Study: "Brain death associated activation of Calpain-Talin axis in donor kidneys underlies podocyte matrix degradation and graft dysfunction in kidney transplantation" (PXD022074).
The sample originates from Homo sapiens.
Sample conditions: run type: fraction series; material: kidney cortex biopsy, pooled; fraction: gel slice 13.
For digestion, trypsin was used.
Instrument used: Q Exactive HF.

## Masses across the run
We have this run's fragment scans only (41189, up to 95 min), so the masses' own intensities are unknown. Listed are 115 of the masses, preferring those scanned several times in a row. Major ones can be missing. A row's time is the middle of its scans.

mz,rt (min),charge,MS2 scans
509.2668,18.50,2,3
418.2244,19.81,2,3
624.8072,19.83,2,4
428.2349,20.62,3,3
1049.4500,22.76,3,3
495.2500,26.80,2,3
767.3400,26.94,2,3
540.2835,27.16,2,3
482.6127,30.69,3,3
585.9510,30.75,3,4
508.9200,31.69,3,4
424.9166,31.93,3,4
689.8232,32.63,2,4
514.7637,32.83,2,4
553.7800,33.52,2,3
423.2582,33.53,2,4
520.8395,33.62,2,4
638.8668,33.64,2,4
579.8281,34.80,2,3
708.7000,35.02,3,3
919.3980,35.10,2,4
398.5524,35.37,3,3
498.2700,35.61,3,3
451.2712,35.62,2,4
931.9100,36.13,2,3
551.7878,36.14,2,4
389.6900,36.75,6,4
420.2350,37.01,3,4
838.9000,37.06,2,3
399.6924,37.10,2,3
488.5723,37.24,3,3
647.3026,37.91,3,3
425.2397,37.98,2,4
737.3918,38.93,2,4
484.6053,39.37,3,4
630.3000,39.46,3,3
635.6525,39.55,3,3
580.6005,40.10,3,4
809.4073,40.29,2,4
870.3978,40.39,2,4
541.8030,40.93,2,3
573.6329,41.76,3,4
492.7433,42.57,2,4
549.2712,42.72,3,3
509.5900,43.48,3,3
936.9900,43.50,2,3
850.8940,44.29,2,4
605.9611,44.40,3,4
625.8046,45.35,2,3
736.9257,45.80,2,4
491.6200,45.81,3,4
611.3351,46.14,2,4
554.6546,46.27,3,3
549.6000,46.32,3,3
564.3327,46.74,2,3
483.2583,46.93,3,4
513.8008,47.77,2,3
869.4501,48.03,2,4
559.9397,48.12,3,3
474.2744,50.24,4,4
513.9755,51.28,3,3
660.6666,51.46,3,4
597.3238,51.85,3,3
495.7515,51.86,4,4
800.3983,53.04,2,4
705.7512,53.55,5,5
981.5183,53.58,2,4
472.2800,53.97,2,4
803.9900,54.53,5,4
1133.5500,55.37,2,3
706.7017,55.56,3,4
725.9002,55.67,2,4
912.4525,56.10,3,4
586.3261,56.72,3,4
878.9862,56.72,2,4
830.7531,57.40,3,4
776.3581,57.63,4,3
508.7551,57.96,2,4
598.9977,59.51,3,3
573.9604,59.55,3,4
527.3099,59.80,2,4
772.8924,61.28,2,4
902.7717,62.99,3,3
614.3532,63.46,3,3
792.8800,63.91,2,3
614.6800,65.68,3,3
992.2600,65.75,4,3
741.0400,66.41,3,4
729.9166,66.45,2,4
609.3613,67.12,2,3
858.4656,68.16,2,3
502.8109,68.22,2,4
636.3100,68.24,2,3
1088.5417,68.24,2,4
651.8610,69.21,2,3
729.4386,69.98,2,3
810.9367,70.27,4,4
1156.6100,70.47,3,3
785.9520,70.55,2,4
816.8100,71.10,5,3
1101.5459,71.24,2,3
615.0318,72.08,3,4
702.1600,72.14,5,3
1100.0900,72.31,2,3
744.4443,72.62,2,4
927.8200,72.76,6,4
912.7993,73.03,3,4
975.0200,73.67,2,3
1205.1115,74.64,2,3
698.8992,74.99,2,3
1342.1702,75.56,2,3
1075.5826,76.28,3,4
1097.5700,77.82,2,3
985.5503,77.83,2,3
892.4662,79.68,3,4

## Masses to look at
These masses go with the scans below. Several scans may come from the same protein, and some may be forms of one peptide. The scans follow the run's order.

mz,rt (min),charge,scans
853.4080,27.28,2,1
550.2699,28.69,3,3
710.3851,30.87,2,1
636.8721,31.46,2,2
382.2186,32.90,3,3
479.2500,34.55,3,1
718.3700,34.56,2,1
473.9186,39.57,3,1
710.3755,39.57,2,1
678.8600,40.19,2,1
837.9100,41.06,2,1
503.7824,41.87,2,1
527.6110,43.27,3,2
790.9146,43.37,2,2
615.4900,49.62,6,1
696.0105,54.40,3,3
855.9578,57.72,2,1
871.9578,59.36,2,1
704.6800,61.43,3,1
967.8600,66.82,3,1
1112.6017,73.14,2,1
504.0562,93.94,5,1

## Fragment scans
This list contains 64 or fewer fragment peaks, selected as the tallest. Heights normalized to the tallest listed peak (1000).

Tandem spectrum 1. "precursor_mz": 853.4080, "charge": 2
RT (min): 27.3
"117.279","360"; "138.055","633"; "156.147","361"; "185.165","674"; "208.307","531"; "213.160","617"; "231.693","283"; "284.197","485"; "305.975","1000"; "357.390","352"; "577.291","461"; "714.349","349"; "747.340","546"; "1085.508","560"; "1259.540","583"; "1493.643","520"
Ranking:
  LVAYSSD[+57.0215]QAHSSVER (very weak)
From: Aromatic-L-amino-acid decarboxylase (DDC, P20711), if the peptide is right
Peak annotations:
185.17	a2
213.16	b2
284.20	b3
577.29	y5
714.35	y6
747.34	y13^2
1085.51	y9
1259.54	y11
1493.64	y13

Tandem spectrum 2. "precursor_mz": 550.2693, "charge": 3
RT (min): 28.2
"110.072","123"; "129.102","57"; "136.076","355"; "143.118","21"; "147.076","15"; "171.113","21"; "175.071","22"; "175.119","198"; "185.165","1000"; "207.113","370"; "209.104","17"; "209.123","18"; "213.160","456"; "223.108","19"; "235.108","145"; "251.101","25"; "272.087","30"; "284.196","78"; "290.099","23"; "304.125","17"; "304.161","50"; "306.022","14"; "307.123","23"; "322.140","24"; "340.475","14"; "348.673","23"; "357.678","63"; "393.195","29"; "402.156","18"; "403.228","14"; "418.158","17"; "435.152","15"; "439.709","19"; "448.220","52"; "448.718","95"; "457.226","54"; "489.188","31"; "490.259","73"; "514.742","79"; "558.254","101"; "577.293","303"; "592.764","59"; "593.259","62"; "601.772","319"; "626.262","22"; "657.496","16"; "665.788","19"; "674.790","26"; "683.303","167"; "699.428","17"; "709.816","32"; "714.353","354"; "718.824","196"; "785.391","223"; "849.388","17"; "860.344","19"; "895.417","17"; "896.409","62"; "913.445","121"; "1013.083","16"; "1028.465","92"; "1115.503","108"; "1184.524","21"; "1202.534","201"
Ranking:
  LVAYSSDQAHSSVER (very strong)
From: Aromatic-L-amino-acid decarboxylase (DDC, P20711)
Peak annotations:
110.07	immonium H
136.08	immonium Y
143.12	internal-VA-CO
147.08	internal-SS-CO
171.11	internal-VA
175.07	internal-SS
175.12	y1
185.17	a2
207.11	internal-AY-CO
209.10	internal-AH
213.16	b2
223.11	internal-YS-CO
235.11	internal-AY
251.10	internal-YS
272.09	internal-SSD-H2O
284.20	b3
290.10	internal-SSD
304.16	y2
322.14	internal-AYS
348.67	y6-H2O^2
357.68	y6^2
393.20	y7^2
403.23	y3
418.16	internal-SSDQ
448.22	y8-H2O^2
448.72	y8-NH3^2
457.23	y8^2
490.26	y4
514.74	y9^2
558.25	y10^2
577.29	y5
592.76	y11-H2O^2
593.26	y11-NH3^2
601.77	y11^2
674.79	y12-NH3^2
683.30	y12^2
709.82	y13-H2O^2
714.35	y6
718.82	y13^2
785.39	y7
896.41	y8-NH3
913.45	y8
1028.47	y9
1115.50	y10
1184.52	y11-H2O
1202.53	y11

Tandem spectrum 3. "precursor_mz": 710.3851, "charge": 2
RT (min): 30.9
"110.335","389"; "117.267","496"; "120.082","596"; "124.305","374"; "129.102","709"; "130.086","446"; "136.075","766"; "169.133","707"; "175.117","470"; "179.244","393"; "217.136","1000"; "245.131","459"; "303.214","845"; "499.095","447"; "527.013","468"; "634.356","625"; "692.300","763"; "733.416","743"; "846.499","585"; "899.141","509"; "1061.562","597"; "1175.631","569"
Ranking:
  LMNSQLVTTEKR (very strong)
From: Beta-galactoside alpha-2,6-sialyltransferase 1 (ST6GAL1, P15907)
Peak annotations:
175.12	y1
217.14	a2
245.13	b2
303.21	y2
733.42	y6
846.50	y7
1175.63	y10

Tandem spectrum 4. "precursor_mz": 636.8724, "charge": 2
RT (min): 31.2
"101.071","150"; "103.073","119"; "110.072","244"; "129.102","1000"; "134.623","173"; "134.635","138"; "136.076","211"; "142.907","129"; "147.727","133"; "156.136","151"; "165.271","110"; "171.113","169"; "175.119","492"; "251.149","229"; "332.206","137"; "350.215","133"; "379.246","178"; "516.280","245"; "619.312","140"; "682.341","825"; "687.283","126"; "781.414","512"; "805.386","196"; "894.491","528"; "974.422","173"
Ranking:
  KIHLVPC[+57.0215]HLR (very strong)
From: Aromatic-L-amino-acid decarboxylase (DDC, P20711)
Peak annotations:
110.07	immonium H
175.12	y1
251.15	internal-IH
350.22	internal-HLV
379.25	b3
516.28	y8^2
682.34	y5
781.41	y6
894.49	y7

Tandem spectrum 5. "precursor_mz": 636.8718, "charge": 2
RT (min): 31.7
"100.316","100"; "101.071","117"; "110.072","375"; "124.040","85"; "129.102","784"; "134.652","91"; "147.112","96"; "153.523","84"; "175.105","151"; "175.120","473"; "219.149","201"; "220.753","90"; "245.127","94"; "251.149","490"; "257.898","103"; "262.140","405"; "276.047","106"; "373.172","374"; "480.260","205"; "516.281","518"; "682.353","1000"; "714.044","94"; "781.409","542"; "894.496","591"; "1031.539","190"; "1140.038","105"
Same precursor as scan 4 and at about the same time. Recurring here: that scan's y1, y5, y6, y7 and y8^2.
Ranking:
  KIHLVPC[+57.0215]HLR (very strong)
From: Aromatic-L-amino-acid decarboxylase (DDC, P20711)
Peak annotations:
110.07	immonium H
175.12	y1
251.15	internal-IH
516.28	y8^2
682.35	y5
781.41	y6
894.50	y7
1031.54	y8

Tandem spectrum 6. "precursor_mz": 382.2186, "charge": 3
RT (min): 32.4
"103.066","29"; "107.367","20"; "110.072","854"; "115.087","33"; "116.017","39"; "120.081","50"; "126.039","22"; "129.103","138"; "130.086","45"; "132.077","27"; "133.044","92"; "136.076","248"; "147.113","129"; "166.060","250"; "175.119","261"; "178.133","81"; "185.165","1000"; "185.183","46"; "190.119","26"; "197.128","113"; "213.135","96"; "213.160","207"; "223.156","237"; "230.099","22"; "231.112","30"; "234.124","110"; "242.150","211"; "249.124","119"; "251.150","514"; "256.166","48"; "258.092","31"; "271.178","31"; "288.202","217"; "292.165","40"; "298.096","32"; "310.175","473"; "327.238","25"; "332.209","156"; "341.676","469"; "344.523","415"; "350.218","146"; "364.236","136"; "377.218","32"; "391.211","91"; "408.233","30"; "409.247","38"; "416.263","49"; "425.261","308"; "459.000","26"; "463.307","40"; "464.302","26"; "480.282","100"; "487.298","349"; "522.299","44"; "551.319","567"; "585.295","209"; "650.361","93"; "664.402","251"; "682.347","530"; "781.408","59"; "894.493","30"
Against scan 5, the neutral mass is about 128.10 Da lighter. Shared peaks include that scan's y1, y5, y6 and y7.
Ranking:
  IHLVPC[+57.0215]HLR (very strong)
From: Aromatic-L-amino-acid decarboxylase (DDC, P20711)
Peak annotations:
110.07	immonium H
133.04	immonium C(cam)
175.12	y1
185.17	internal-LV-CO
197.13	internal-VP
213.14	y3^2
213.16	internal-LV
223.16	a2
251.15	b2
258.09	internal-PC[+57.0215]
271.18	y2-NH3
288.20	y2
298.10	internal-C[+57.0215]H
341.68	y5^2
344.52	y8^3
350.22	internal-HLV
364.24	b3
391.21	y6^2
408.23	y3-NH3
425.26	y3
463.31	b4
585.30	y4
682.35	y5
781.41	y6
894.49	y7

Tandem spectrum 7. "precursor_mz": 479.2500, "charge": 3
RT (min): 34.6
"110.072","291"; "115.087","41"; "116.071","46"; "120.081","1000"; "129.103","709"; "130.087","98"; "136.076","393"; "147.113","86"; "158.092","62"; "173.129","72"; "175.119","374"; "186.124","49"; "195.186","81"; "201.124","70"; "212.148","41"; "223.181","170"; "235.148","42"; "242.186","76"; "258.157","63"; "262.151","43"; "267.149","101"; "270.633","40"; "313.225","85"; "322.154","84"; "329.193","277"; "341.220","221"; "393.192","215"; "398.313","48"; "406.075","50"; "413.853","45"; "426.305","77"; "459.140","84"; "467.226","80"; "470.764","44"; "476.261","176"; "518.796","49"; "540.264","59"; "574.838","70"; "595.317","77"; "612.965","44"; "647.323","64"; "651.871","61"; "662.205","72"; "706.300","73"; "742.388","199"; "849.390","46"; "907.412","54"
Ranking:
  LKAIPSDGNFAM[+15.9949]R (very strong)
From: Aromatic-L-amino-acid decarboxylase (DDC, P20711)
Peak annotations:
120.08	immonium F
158.09	y1-NH3
175.12	y1
242.19	b2
258.16	y2-CH4SO
270.63	y4^2
313.23	b3
322.15	y2
329.19	y3-CH4SO
393.19	y3
398.31	a4
426.31	b4
476.26	y4-CH4SO
540.26	y4
647.32	y6-CH4SO
849.39	y8-CH4SO

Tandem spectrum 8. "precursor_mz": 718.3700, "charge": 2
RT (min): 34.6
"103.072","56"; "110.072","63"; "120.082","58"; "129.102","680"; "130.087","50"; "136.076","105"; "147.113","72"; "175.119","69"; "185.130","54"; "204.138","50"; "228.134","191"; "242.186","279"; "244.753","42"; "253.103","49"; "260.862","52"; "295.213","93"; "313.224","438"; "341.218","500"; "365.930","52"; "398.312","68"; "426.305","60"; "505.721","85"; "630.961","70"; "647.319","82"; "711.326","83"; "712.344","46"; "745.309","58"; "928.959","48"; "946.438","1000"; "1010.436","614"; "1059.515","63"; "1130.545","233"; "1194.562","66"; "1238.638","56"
Same neutral mass as scan 7, in a different charge state and at about the same time. The peaks in common include scan 7's b2, b3, b4 and y1.
Ranking:
  LKAIPSDGNFAM[+15.9949]R (strong)
From: Aromatic-L-amino-acid decarboxylase (DDC, P20711)
Peak annotations:
120.08	immonium F
175.12	y1
242.19	b2
295.21	b3-H2O
313.22	b3
398.31	a4
426.31	b4
505.72	y9^2
711.33	y6
946.44	y9-CH4SO
1010.44	y9
1059.52	y10-CH4SO
1194.56	y11

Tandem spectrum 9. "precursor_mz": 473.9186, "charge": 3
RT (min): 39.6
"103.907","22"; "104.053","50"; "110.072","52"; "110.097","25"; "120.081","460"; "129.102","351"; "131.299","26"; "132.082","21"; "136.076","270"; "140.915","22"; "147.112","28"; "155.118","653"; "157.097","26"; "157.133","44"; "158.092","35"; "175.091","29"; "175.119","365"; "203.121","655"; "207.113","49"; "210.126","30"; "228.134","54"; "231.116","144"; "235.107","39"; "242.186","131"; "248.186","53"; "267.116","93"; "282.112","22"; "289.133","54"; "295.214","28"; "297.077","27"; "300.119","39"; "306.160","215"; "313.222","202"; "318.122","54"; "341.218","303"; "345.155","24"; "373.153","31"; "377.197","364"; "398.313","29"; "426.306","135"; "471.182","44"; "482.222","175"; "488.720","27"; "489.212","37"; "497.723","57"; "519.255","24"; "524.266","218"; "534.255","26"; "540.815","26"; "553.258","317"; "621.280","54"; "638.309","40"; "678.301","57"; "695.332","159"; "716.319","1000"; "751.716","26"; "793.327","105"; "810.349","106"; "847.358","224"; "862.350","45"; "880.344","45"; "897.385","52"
Relative to scan 8, the neutral mass is about 15.99 Da lighter. Shared peaks include that scan's b2, b3, b4 and y1. Moved by the same mass, divided by the ion's charge: that scan's y6 to 695.33, y9^2 to 497.72.
Ranking:
  LKAIPSDGNFAMR (very strong)
From: Aromatic-L-amino-acid decarboxylase (DDC, P20711)
Peak annotations:
104.05	immonium M
120.08	immonium F
158.09	y1-NH3
175.12	y1
242.19	b2
289.13	y2-NH3
295.21	b3-H2O
300.12	internal-PSD
306.16	y2
313.22	b3
377.20	y3
398.31	a4
426.31	b4
471.18	internal-PSDGN
488.72	y9-H2O^2
489.21	y9-NH3^2
497.72	y9^2
524.27	y4
621.28	y5-NH3
638.31	y5
678.30	y6-NH3
695.33	y6
793.33	y7-NH3
810.35	y7
897.39	y8

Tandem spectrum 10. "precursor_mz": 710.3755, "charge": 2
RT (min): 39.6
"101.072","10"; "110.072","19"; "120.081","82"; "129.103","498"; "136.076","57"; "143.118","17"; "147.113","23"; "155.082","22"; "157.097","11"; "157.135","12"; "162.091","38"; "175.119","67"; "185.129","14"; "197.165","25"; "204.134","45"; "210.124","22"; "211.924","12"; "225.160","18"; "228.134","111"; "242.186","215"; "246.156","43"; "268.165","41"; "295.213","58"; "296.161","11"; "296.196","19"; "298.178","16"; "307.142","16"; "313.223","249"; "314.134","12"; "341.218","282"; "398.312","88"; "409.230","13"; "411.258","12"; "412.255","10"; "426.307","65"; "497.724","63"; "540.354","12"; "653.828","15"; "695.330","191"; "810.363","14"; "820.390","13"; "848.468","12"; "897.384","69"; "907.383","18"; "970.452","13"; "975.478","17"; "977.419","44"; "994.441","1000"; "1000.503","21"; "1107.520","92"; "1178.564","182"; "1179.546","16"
The same neutral mass as scan 9, at another charge and at about the same time. The peaks in common include that scan's b2, b3, b4, y1, y6, y7, y8 and y9^2.
Ranking:
  LKAIPSDGNFAMR (very strong)
From: Aromatic-L-amino-acid decarboxylase (DDC, P20711)
Peak annotations:
120.08	immonium F
157.14	internal-AI-CO
175.12	y1
185.13	internal-AI
225.16	b2-NH3
242.19	b2
295.21	b3-H2O
296.20	b3-NH3
298.18	internal-IPS
313.22	b3
398.31	a4
426.31	b4
497.72	y9^2
653.83	y12^2
695.33	y6
810.36	y7
897.38	y8
977.42	y9-NH3
994.44	y9
1107.52	y10
1178.56	y11

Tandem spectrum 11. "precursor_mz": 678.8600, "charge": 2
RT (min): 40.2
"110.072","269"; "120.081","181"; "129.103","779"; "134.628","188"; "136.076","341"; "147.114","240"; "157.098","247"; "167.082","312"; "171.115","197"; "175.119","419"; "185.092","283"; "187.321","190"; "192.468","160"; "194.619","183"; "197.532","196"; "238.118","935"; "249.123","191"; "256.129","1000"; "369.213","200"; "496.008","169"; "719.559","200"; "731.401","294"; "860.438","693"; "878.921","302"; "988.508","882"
Ranking:
  [+26.0157]-ASALQEALERDK (strong)
From: Aromatic-L-amino-acid decarboxylase (DDC, P20711)
Peak annotations:
129.10	y1-H2O
147.11	y1
157.10	a2
167.08	b2-H2O
185.09	b2
238.12	b3-H2O
256.13	b3
369.21	b4
731.40	y6
860.44	y7
988.51	y8

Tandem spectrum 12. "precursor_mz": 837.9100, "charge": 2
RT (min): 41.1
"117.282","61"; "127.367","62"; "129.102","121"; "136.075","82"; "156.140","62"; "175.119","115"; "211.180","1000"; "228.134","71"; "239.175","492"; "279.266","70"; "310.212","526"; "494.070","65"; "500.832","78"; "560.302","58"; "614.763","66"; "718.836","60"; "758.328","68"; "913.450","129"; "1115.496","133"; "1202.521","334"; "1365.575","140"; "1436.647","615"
Ranking:
  [+26.0157]-LVAYSSDQAHSSVER (very weak)
From: Aromatic-L-amino-acid decarboxylase (DDC, P20711), if the peptide is right
Peak annotations:
136.08	immonium Y
175.12	y1
211.18	a2
239.18	b2
310.21	b3
560.30	b5
718.84	y13^2
913.45	y8
1115.50	y10
1202.52	y11
1436.65	y13

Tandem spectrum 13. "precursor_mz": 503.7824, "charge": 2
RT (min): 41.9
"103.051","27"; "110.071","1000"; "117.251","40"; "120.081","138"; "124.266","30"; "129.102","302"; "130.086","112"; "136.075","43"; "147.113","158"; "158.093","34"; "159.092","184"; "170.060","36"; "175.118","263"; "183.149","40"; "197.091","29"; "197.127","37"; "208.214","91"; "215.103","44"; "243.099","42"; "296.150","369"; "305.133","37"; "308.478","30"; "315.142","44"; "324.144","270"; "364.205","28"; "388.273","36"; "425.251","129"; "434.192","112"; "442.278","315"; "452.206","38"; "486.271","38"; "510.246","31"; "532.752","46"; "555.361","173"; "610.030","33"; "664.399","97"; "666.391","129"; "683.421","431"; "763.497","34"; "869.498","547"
Ranking:
  HWQIPLGR (very strong)
From: Aromatic-L-amino-acid decarboxylase (DDC, P20711)
Peak annotations:
110.07	immonium H
158.09	y1-NH3
159.09	immonium W
175.12	y1
296.15	a2
315.14	internal-WQ
324.14	b2
425.25	y4-NH3
434.19	b3-H2O
442.28	y4
452.21	b3
555.36	y5
666.39	y6-NH3
683.42	y6
869.50	y7

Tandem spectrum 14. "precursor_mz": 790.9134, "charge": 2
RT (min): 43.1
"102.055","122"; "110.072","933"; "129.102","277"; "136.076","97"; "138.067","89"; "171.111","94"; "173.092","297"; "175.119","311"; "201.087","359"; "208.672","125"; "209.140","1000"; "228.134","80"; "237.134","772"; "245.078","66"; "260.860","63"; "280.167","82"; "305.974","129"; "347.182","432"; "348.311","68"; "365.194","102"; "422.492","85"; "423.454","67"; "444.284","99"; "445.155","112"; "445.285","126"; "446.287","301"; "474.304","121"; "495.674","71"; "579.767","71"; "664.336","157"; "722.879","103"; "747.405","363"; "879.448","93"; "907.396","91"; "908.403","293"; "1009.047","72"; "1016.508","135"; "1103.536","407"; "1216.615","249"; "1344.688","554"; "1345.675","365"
Ranking:
  HVQLSHEFESLVR (very strong)
From: Aromatic-L-amino-acid decarboxylase (DDC, P20711)
Peak annotations:
102.06	immonium E
110.07	immonium H
175.12	y1
209.14	a2
228.13	internal-VQ
237.13	b2
347.18	b3-H2O
365.19	b3
474.30	y4
664.34	y11-NH3^2
879.45	y7
1016.51	y8
1103.54	y9
1216.62	y10
1344.69	y11

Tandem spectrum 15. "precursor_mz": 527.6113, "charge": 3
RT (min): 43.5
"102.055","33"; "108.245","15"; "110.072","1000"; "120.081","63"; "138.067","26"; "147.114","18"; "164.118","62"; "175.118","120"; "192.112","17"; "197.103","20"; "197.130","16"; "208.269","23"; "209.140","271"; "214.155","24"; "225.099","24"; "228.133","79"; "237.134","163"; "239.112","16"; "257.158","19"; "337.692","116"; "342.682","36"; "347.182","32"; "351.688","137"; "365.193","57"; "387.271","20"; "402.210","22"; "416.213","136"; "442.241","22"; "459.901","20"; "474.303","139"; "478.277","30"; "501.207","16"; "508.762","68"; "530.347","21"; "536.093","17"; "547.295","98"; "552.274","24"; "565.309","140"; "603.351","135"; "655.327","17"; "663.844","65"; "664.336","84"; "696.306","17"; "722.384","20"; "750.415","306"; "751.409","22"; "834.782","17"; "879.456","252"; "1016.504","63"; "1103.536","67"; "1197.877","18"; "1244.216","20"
The same neutral mass as scan 14, in a different charge state and at about the same time. Recurring here: that scan's b2, b3, y1, y4, y7, y8 and y9.
Ranking:
  HVQLSHEFESLVR (very strong)
From: Aromatic-L-amino-acid decarboxylase (DDC, P20711)
Peak annotations:
102.06	immonium E
110.07	immonium H
120.08	immonium F
175.12	y1
197.10	internal-SH-CO
209.14	a2
225.10	internal-SH
228.13	internal-VQ
237.13	b2
257.16	y2-NH3
342.68	b6-H2O^2
347.18	b3-H2O
351.69	b6^2
365.19	b3
387.27	y3
416.21	b7^2
474.30	y4
478.28	b4
501.21	internal-SHEF
508.76	y8^2
547.30	b5-H2O
552.27	y9^2
565.31	b5
603.35	y5
663.84	y11-H2O^2
664.34	y11-NH3^2
722.38	y12^2
750.42	y6
879.46	y7
1016.50	y8
1103.54	y9

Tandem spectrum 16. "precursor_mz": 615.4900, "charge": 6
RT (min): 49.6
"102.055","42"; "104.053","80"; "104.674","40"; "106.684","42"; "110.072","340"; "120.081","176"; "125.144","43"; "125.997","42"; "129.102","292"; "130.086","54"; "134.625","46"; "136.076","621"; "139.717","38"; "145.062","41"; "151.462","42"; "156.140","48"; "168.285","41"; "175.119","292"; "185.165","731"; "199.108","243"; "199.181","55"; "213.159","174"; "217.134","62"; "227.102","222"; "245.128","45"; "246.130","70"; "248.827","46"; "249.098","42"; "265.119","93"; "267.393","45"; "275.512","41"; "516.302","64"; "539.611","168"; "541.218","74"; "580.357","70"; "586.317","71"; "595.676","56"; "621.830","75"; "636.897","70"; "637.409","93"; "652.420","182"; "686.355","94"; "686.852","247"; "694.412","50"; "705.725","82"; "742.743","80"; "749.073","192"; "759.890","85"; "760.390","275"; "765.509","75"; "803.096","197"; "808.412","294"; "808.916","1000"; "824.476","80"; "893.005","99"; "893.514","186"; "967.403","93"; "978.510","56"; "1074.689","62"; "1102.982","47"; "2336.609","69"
Ranking:
  LVSGMQHPGSAGGVYETTQHFIDIKEHLHIVKR at M+3 (moderate)
  LVSGMQ[+0.9840]HPGSAGGVYETTQHFIDIKEHLHIVKR at M+2 (very weak)
  LVSGMQHPGSAGGVYETTQ[+0.9840]HFIDIKEHLHIVKR at M+2 (very weak)
From: Protein ERGIC-53 (LMAN1, P49257)
Peak annotations, assuming the first:
102.06	immonium E
104.05	immonium M
110.07	immonium H
120.08	immonium F
136.08	immonium Y
175.12	y1
185.17	a2
213.16	b2
516.30	y8^2
580.36	y9^2
595.68	y14^3
636.90	y10^2
652.42	y5
694.41	y11^2
705.73	y17^3
765.51	y6
803.10	y19^3
824.48	y13^2
893.01	y14^2
893.51	y14^2 iso1

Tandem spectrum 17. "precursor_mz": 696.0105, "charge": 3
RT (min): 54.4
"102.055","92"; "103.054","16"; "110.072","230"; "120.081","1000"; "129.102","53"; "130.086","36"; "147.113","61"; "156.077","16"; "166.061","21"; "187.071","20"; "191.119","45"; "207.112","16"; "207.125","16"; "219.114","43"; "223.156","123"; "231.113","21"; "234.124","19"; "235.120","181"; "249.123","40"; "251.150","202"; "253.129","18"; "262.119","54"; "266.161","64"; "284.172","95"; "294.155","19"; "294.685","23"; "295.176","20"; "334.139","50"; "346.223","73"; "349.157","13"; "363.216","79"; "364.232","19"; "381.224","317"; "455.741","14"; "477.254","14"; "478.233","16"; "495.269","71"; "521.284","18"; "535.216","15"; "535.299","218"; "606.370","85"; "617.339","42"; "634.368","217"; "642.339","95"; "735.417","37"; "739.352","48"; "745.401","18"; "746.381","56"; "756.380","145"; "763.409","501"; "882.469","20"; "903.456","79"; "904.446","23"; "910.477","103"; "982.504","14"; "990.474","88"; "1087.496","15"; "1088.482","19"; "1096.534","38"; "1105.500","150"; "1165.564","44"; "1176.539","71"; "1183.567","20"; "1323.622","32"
Ranking:
  HLLNGVEFADSFNFNPHK (very strong)
From: Aromatic-L-amino-acid decarboxylase (DDC, P20711)
Peak annotations:
102.06	immonium E
110.07	immonium H
120.08	immonium F
129.10	y1-H2O
130.09	y1-NH3
147.11	y1
187.07	internal-AD
191.12	y3^2
207.13	internal-PH-CO
219.11	internal-FA
223.16	a2
234.12	internal-FN-CO
235.12	internal-PH
251.15	b2
262.12	internal-FN
266.16	y2-H2O
284.17	y2
334.14	internal-FAD
346.22	b3-H2O
363.22	y3-H2O
364.23	b3
381.22	y3
455.74	b8^2
477.25	y4-H2O
478.23	y4-NH3
495.27	y4
535.30	b5
606.37	a6
617.34	b6-NH3
634.37	b6
642.34	y5
735.42	a7
739.35	y6-NH3
745.40	b7-H2O
746.38	b7-NH3
756.38	y6
763.41	b7
903.46	y7
910.48	b8
990.47	y8
1087.50	y9-H2O
1088.48	y9-NH3
1096.53	b10
1105.50	y9
1165.56	b11-H2O
1176.54	y10
1183.57	b11
1323.62	y11

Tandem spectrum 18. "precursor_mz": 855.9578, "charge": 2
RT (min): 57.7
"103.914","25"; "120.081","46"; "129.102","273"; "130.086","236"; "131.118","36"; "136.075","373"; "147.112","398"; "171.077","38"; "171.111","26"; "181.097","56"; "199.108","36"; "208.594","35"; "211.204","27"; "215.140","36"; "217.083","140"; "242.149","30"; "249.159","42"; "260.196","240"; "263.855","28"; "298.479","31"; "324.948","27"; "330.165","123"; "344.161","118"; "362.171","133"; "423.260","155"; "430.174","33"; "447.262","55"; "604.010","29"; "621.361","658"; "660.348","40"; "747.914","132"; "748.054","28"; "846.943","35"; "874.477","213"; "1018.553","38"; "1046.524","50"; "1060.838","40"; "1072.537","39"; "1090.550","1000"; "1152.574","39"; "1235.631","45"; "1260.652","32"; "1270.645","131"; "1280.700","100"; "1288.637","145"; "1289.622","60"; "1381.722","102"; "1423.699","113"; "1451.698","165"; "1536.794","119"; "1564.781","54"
Ranking:
  TDLTGAFRLDPTYLK (very strong)
From: Aromatic-L-amino-acid decarboxylase (DDC, P20711)
Peak annotations:
120.08	immonium F
129.10	y1-H2O
130.09	y1-NH3
136.08	immonium Y
147.11	y1
171.11	internal-PT-CO
181.10	internal-PT-H2O
199.11	internal-PT
215.14	internal-LT
217.08	b2
260.20	y2
330.17	b3
344.16	internal-PTY-H2O
362.17	internal-PTY
423.26	y3
621.36	y5
747.91	y13^2
846.94	prec-H2O^2
1072.54	b10-H2O
1090.55	b10
1260.65	a12
1270.65	b12-H2O
1280.70	y11
1288.64	b12
1381.72	y12
1451.70	b13
1536.79	a14
1564.78	b14

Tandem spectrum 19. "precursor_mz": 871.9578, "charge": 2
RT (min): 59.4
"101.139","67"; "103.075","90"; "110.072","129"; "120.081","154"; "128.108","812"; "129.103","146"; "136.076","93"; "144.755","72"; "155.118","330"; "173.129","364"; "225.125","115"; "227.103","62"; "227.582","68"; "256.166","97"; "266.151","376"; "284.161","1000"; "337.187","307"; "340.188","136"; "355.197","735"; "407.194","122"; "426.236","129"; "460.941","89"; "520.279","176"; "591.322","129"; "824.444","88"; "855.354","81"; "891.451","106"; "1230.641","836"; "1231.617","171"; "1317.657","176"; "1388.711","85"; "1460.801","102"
Ranking:
  [+42.0106]-LQAASPELTQAAIMEK (strong)
From: Aromatic-L-amino-acid decarboxylase (DDC, P20711)
Peak annotations:
128.11	a1
129.10	y1-H2O
227.10	internal-PE
256.17	a2
266.15	b2-H2O
284.16	b2
337.19	b3-H2O
340.19	internal-PEL
355.20	b3
407.19	y3
426.24	b4
520.28	y4
591.32	y5
891.45	y8
1230.64	y11
1317.66	y12
1388.71	y13

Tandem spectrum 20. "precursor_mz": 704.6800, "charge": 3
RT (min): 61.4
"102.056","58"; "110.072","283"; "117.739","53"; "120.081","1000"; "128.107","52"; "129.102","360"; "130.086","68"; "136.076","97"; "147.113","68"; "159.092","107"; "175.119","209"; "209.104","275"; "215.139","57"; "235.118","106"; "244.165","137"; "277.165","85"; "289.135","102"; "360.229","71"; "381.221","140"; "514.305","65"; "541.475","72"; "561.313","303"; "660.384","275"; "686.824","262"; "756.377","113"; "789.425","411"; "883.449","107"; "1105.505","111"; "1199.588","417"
Ranking:
  [+26.0157]-HLLNGVEFADSFNFNPHK (weak)
From: Aromatic-L-amino-acid decarboxylase (DDC, P20711), if the peptide is right
Peak annotations:
102.06	immonium E
110.07	immonium H
120.08	immonium F
129.10	y1-H2O
130.09	y1-NH3
147.11	y1
235.12	internal-PH
277.17	b2
381.22	y3
561.31	b5
660.38	b6
756.38	y6
789.43	b7
1105.51	y9

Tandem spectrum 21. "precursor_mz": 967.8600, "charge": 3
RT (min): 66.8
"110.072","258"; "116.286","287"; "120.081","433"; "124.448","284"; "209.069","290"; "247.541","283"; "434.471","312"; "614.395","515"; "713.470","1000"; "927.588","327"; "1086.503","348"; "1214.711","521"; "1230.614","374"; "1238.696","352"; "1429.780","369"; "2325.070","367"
Ranking:
  AFLNEKAGEGGGVIQGSASEATLVALLAAR at M+1 (weak)
From: Aromatic-L-amino-acid decarboxylase (DDC, P20711), if the peptide is right
Peak annotations:
120.08	immonium F
614.40	y6
713.47	y7
927.59	y9
1214.71	y12
1230.61	b13
1429.78	y15

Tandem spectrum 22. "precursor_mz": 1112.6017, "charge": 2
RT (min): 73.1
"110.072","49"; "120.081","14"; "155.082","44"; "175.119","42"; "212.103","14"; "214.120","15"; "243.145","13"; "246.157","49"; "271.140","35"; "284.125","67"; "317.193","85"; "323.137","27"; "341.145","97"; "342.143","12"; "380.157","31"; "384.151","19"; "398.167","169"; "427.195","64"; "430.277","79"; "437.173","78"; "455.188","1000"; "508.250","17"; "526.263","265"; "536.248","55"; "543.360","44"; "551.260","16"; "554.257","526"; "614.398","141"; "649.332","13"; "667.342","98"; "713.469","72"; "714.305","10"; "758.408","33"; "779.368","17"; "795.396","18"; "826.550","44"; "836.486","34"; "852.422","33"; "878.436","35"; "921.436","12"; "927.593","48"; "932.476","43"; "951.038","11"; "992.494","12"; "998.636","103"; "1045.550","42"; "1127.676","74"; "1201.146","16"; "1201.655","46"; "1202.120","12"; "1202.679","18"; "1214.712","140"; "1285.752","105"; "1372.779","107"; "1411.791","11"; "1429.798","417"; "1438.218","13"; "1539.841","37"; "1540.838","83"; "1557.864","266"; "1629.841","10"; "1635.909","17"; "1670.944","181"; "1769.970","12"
Ranking:
  [+26.0157]-AGEGGGVIQGSASEATLVALLAAR (strong)
From: Aromatic-L-amino-acid decarboxylase (DDC, P20711)
Peak annotations:
155.08	b2
175.12	y1
214.12	internal-GGV
246.16	y2
271.14	internal-GGGV
284.13	b3
317.19	y3
323.14	b4-H2O
341.15	b4
380.16	b5-H2O
398.17	b5
427.20	a6
430.28	y4
455.19	b6
526.26	a7
536.25	b7-H2O
543.36	y5
554.26	b7
614.40	y6
649.33	b8-H2O
667.34	b8
713.47	y7
795.40	b9
826.55	y8
852.42	b10
921.44	b11-H2O
927.59	y9
998.64	y10
1127.68	y11
1214.71	y12
1285.75	y13
1372.78	y14
1411.79	y15-H2O
1429.80	y15
1539.84	y16-H2O
1540.84	y16-NH3
1557.86	y16
1670.94	y17

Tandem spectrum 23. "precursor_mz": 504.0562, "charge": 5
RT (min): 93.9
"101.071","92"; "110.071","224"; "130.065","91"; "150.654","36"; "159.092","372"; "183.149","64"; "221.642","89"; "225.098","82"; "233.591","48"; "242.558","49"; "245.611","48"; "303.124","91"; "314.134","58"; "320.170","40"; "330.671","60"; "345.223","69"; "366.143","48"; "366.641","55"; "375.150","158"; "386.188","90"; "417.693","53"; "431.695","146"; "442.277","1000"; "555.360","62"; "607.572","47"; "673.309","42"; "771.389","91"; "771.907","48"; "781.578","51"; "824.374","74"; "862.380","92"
Ranking:
  HSHQDSGLITDYRHWQIPLGR (very strong)
From: Aromatic-L-amino-acid decarboxylase (DDC, P20711)
Peak annotations:
101.07	immonium Q
110.07	immonium H
159.09	immonium W
221.64	y4^2
225.10	b2
245.61	b4^2
303.12	b5^2
320.17	internal-YR
345.22	y3
366.14	b7-H2O^2
366.64	b7-NH3^2
375.15	b7^2
431.70	b8^2
442.28	y4
555.36	y5
862.38	b8

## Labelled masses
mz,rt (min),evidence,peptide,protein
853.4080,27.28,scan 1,LVAYSSD[+57.0215]QAHSSVER (only a guess),"DDC, if the peptide is right"
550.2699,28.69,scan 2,LVAYSSDQAHSSVER,DDC
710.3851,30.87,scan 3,LMNSQLVTTEKR,ST6GAL1
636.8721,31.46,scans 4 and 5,KIHLVPC[+57.0215]HLR,DDC
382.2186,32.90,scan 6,IHLVPC[+57.0215]HLR,DDC
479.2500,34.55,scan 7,LKAIPSDGNFAM[+15.9949]R,DDC
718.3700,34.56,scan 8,LKAIPSDGNFAM[+15.9949]R,DDC
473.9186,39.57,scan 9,LKAIPSDGNFAMR,DDC
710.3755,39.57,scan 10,LKAIPSDGNFAMR,DDC
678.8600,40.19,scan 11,[+26.0157]-ASALQEALERDK,DDC
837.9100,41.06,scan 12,[+26.0157]-LVAYSSDQAHSSVER (only a guess),"DDC, if the peptide is right"
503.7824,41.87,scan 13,HWQIPLGR,DDC
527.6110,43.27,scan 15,HVQLSHEFESLVR,DDC
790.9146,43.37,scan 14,HVQLSHEFESLVR,DDC
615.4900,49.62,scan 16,LVSGMQHPGSAGGVYETTQHFIDIKEHLHIVKR at M+3 (uncertain),LMAN1
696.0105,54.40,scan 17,HLLNGVEFADSFNFNPHK,DDC
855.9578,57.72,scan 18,TDLTGAFRLDPTYLK,DDC
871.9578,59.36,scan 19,[+42.0106]-LQAASPELTQAAIMEK,DDC
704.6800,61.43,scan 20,[+26.0157]-HLLNGVEFADSFNFNPHK (only a guess),"DDC, if the peptide is right"
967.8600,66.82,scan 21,AFLNEKAGEGGGVIQGSASEATLVALLAAR at M+1 (uncertain),"DDC, if the peptide is right"
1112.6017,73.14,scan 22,[+26.0157]-AGEGGGVIQGSASEATLVALLAAR,DDC
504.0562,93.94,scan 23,HSHQDSGLITDYRHWQIPLGR,DDC

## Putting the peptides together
- Scans 2, 4, 5, 6, 7, 8, 9, 10, 11, 13, 14, 15, 17, 18, 19, 22 and 23: 12 peptides of Aromatic-L-amino-acid decarboxylase (DDC, P20711). These scans cover residues 137-160, 167-197, 206-230, 286-303, 320-355, 381-393 and 432-441 of its 480 residues. Scans 1, 12, 20 and 21 may belong here too.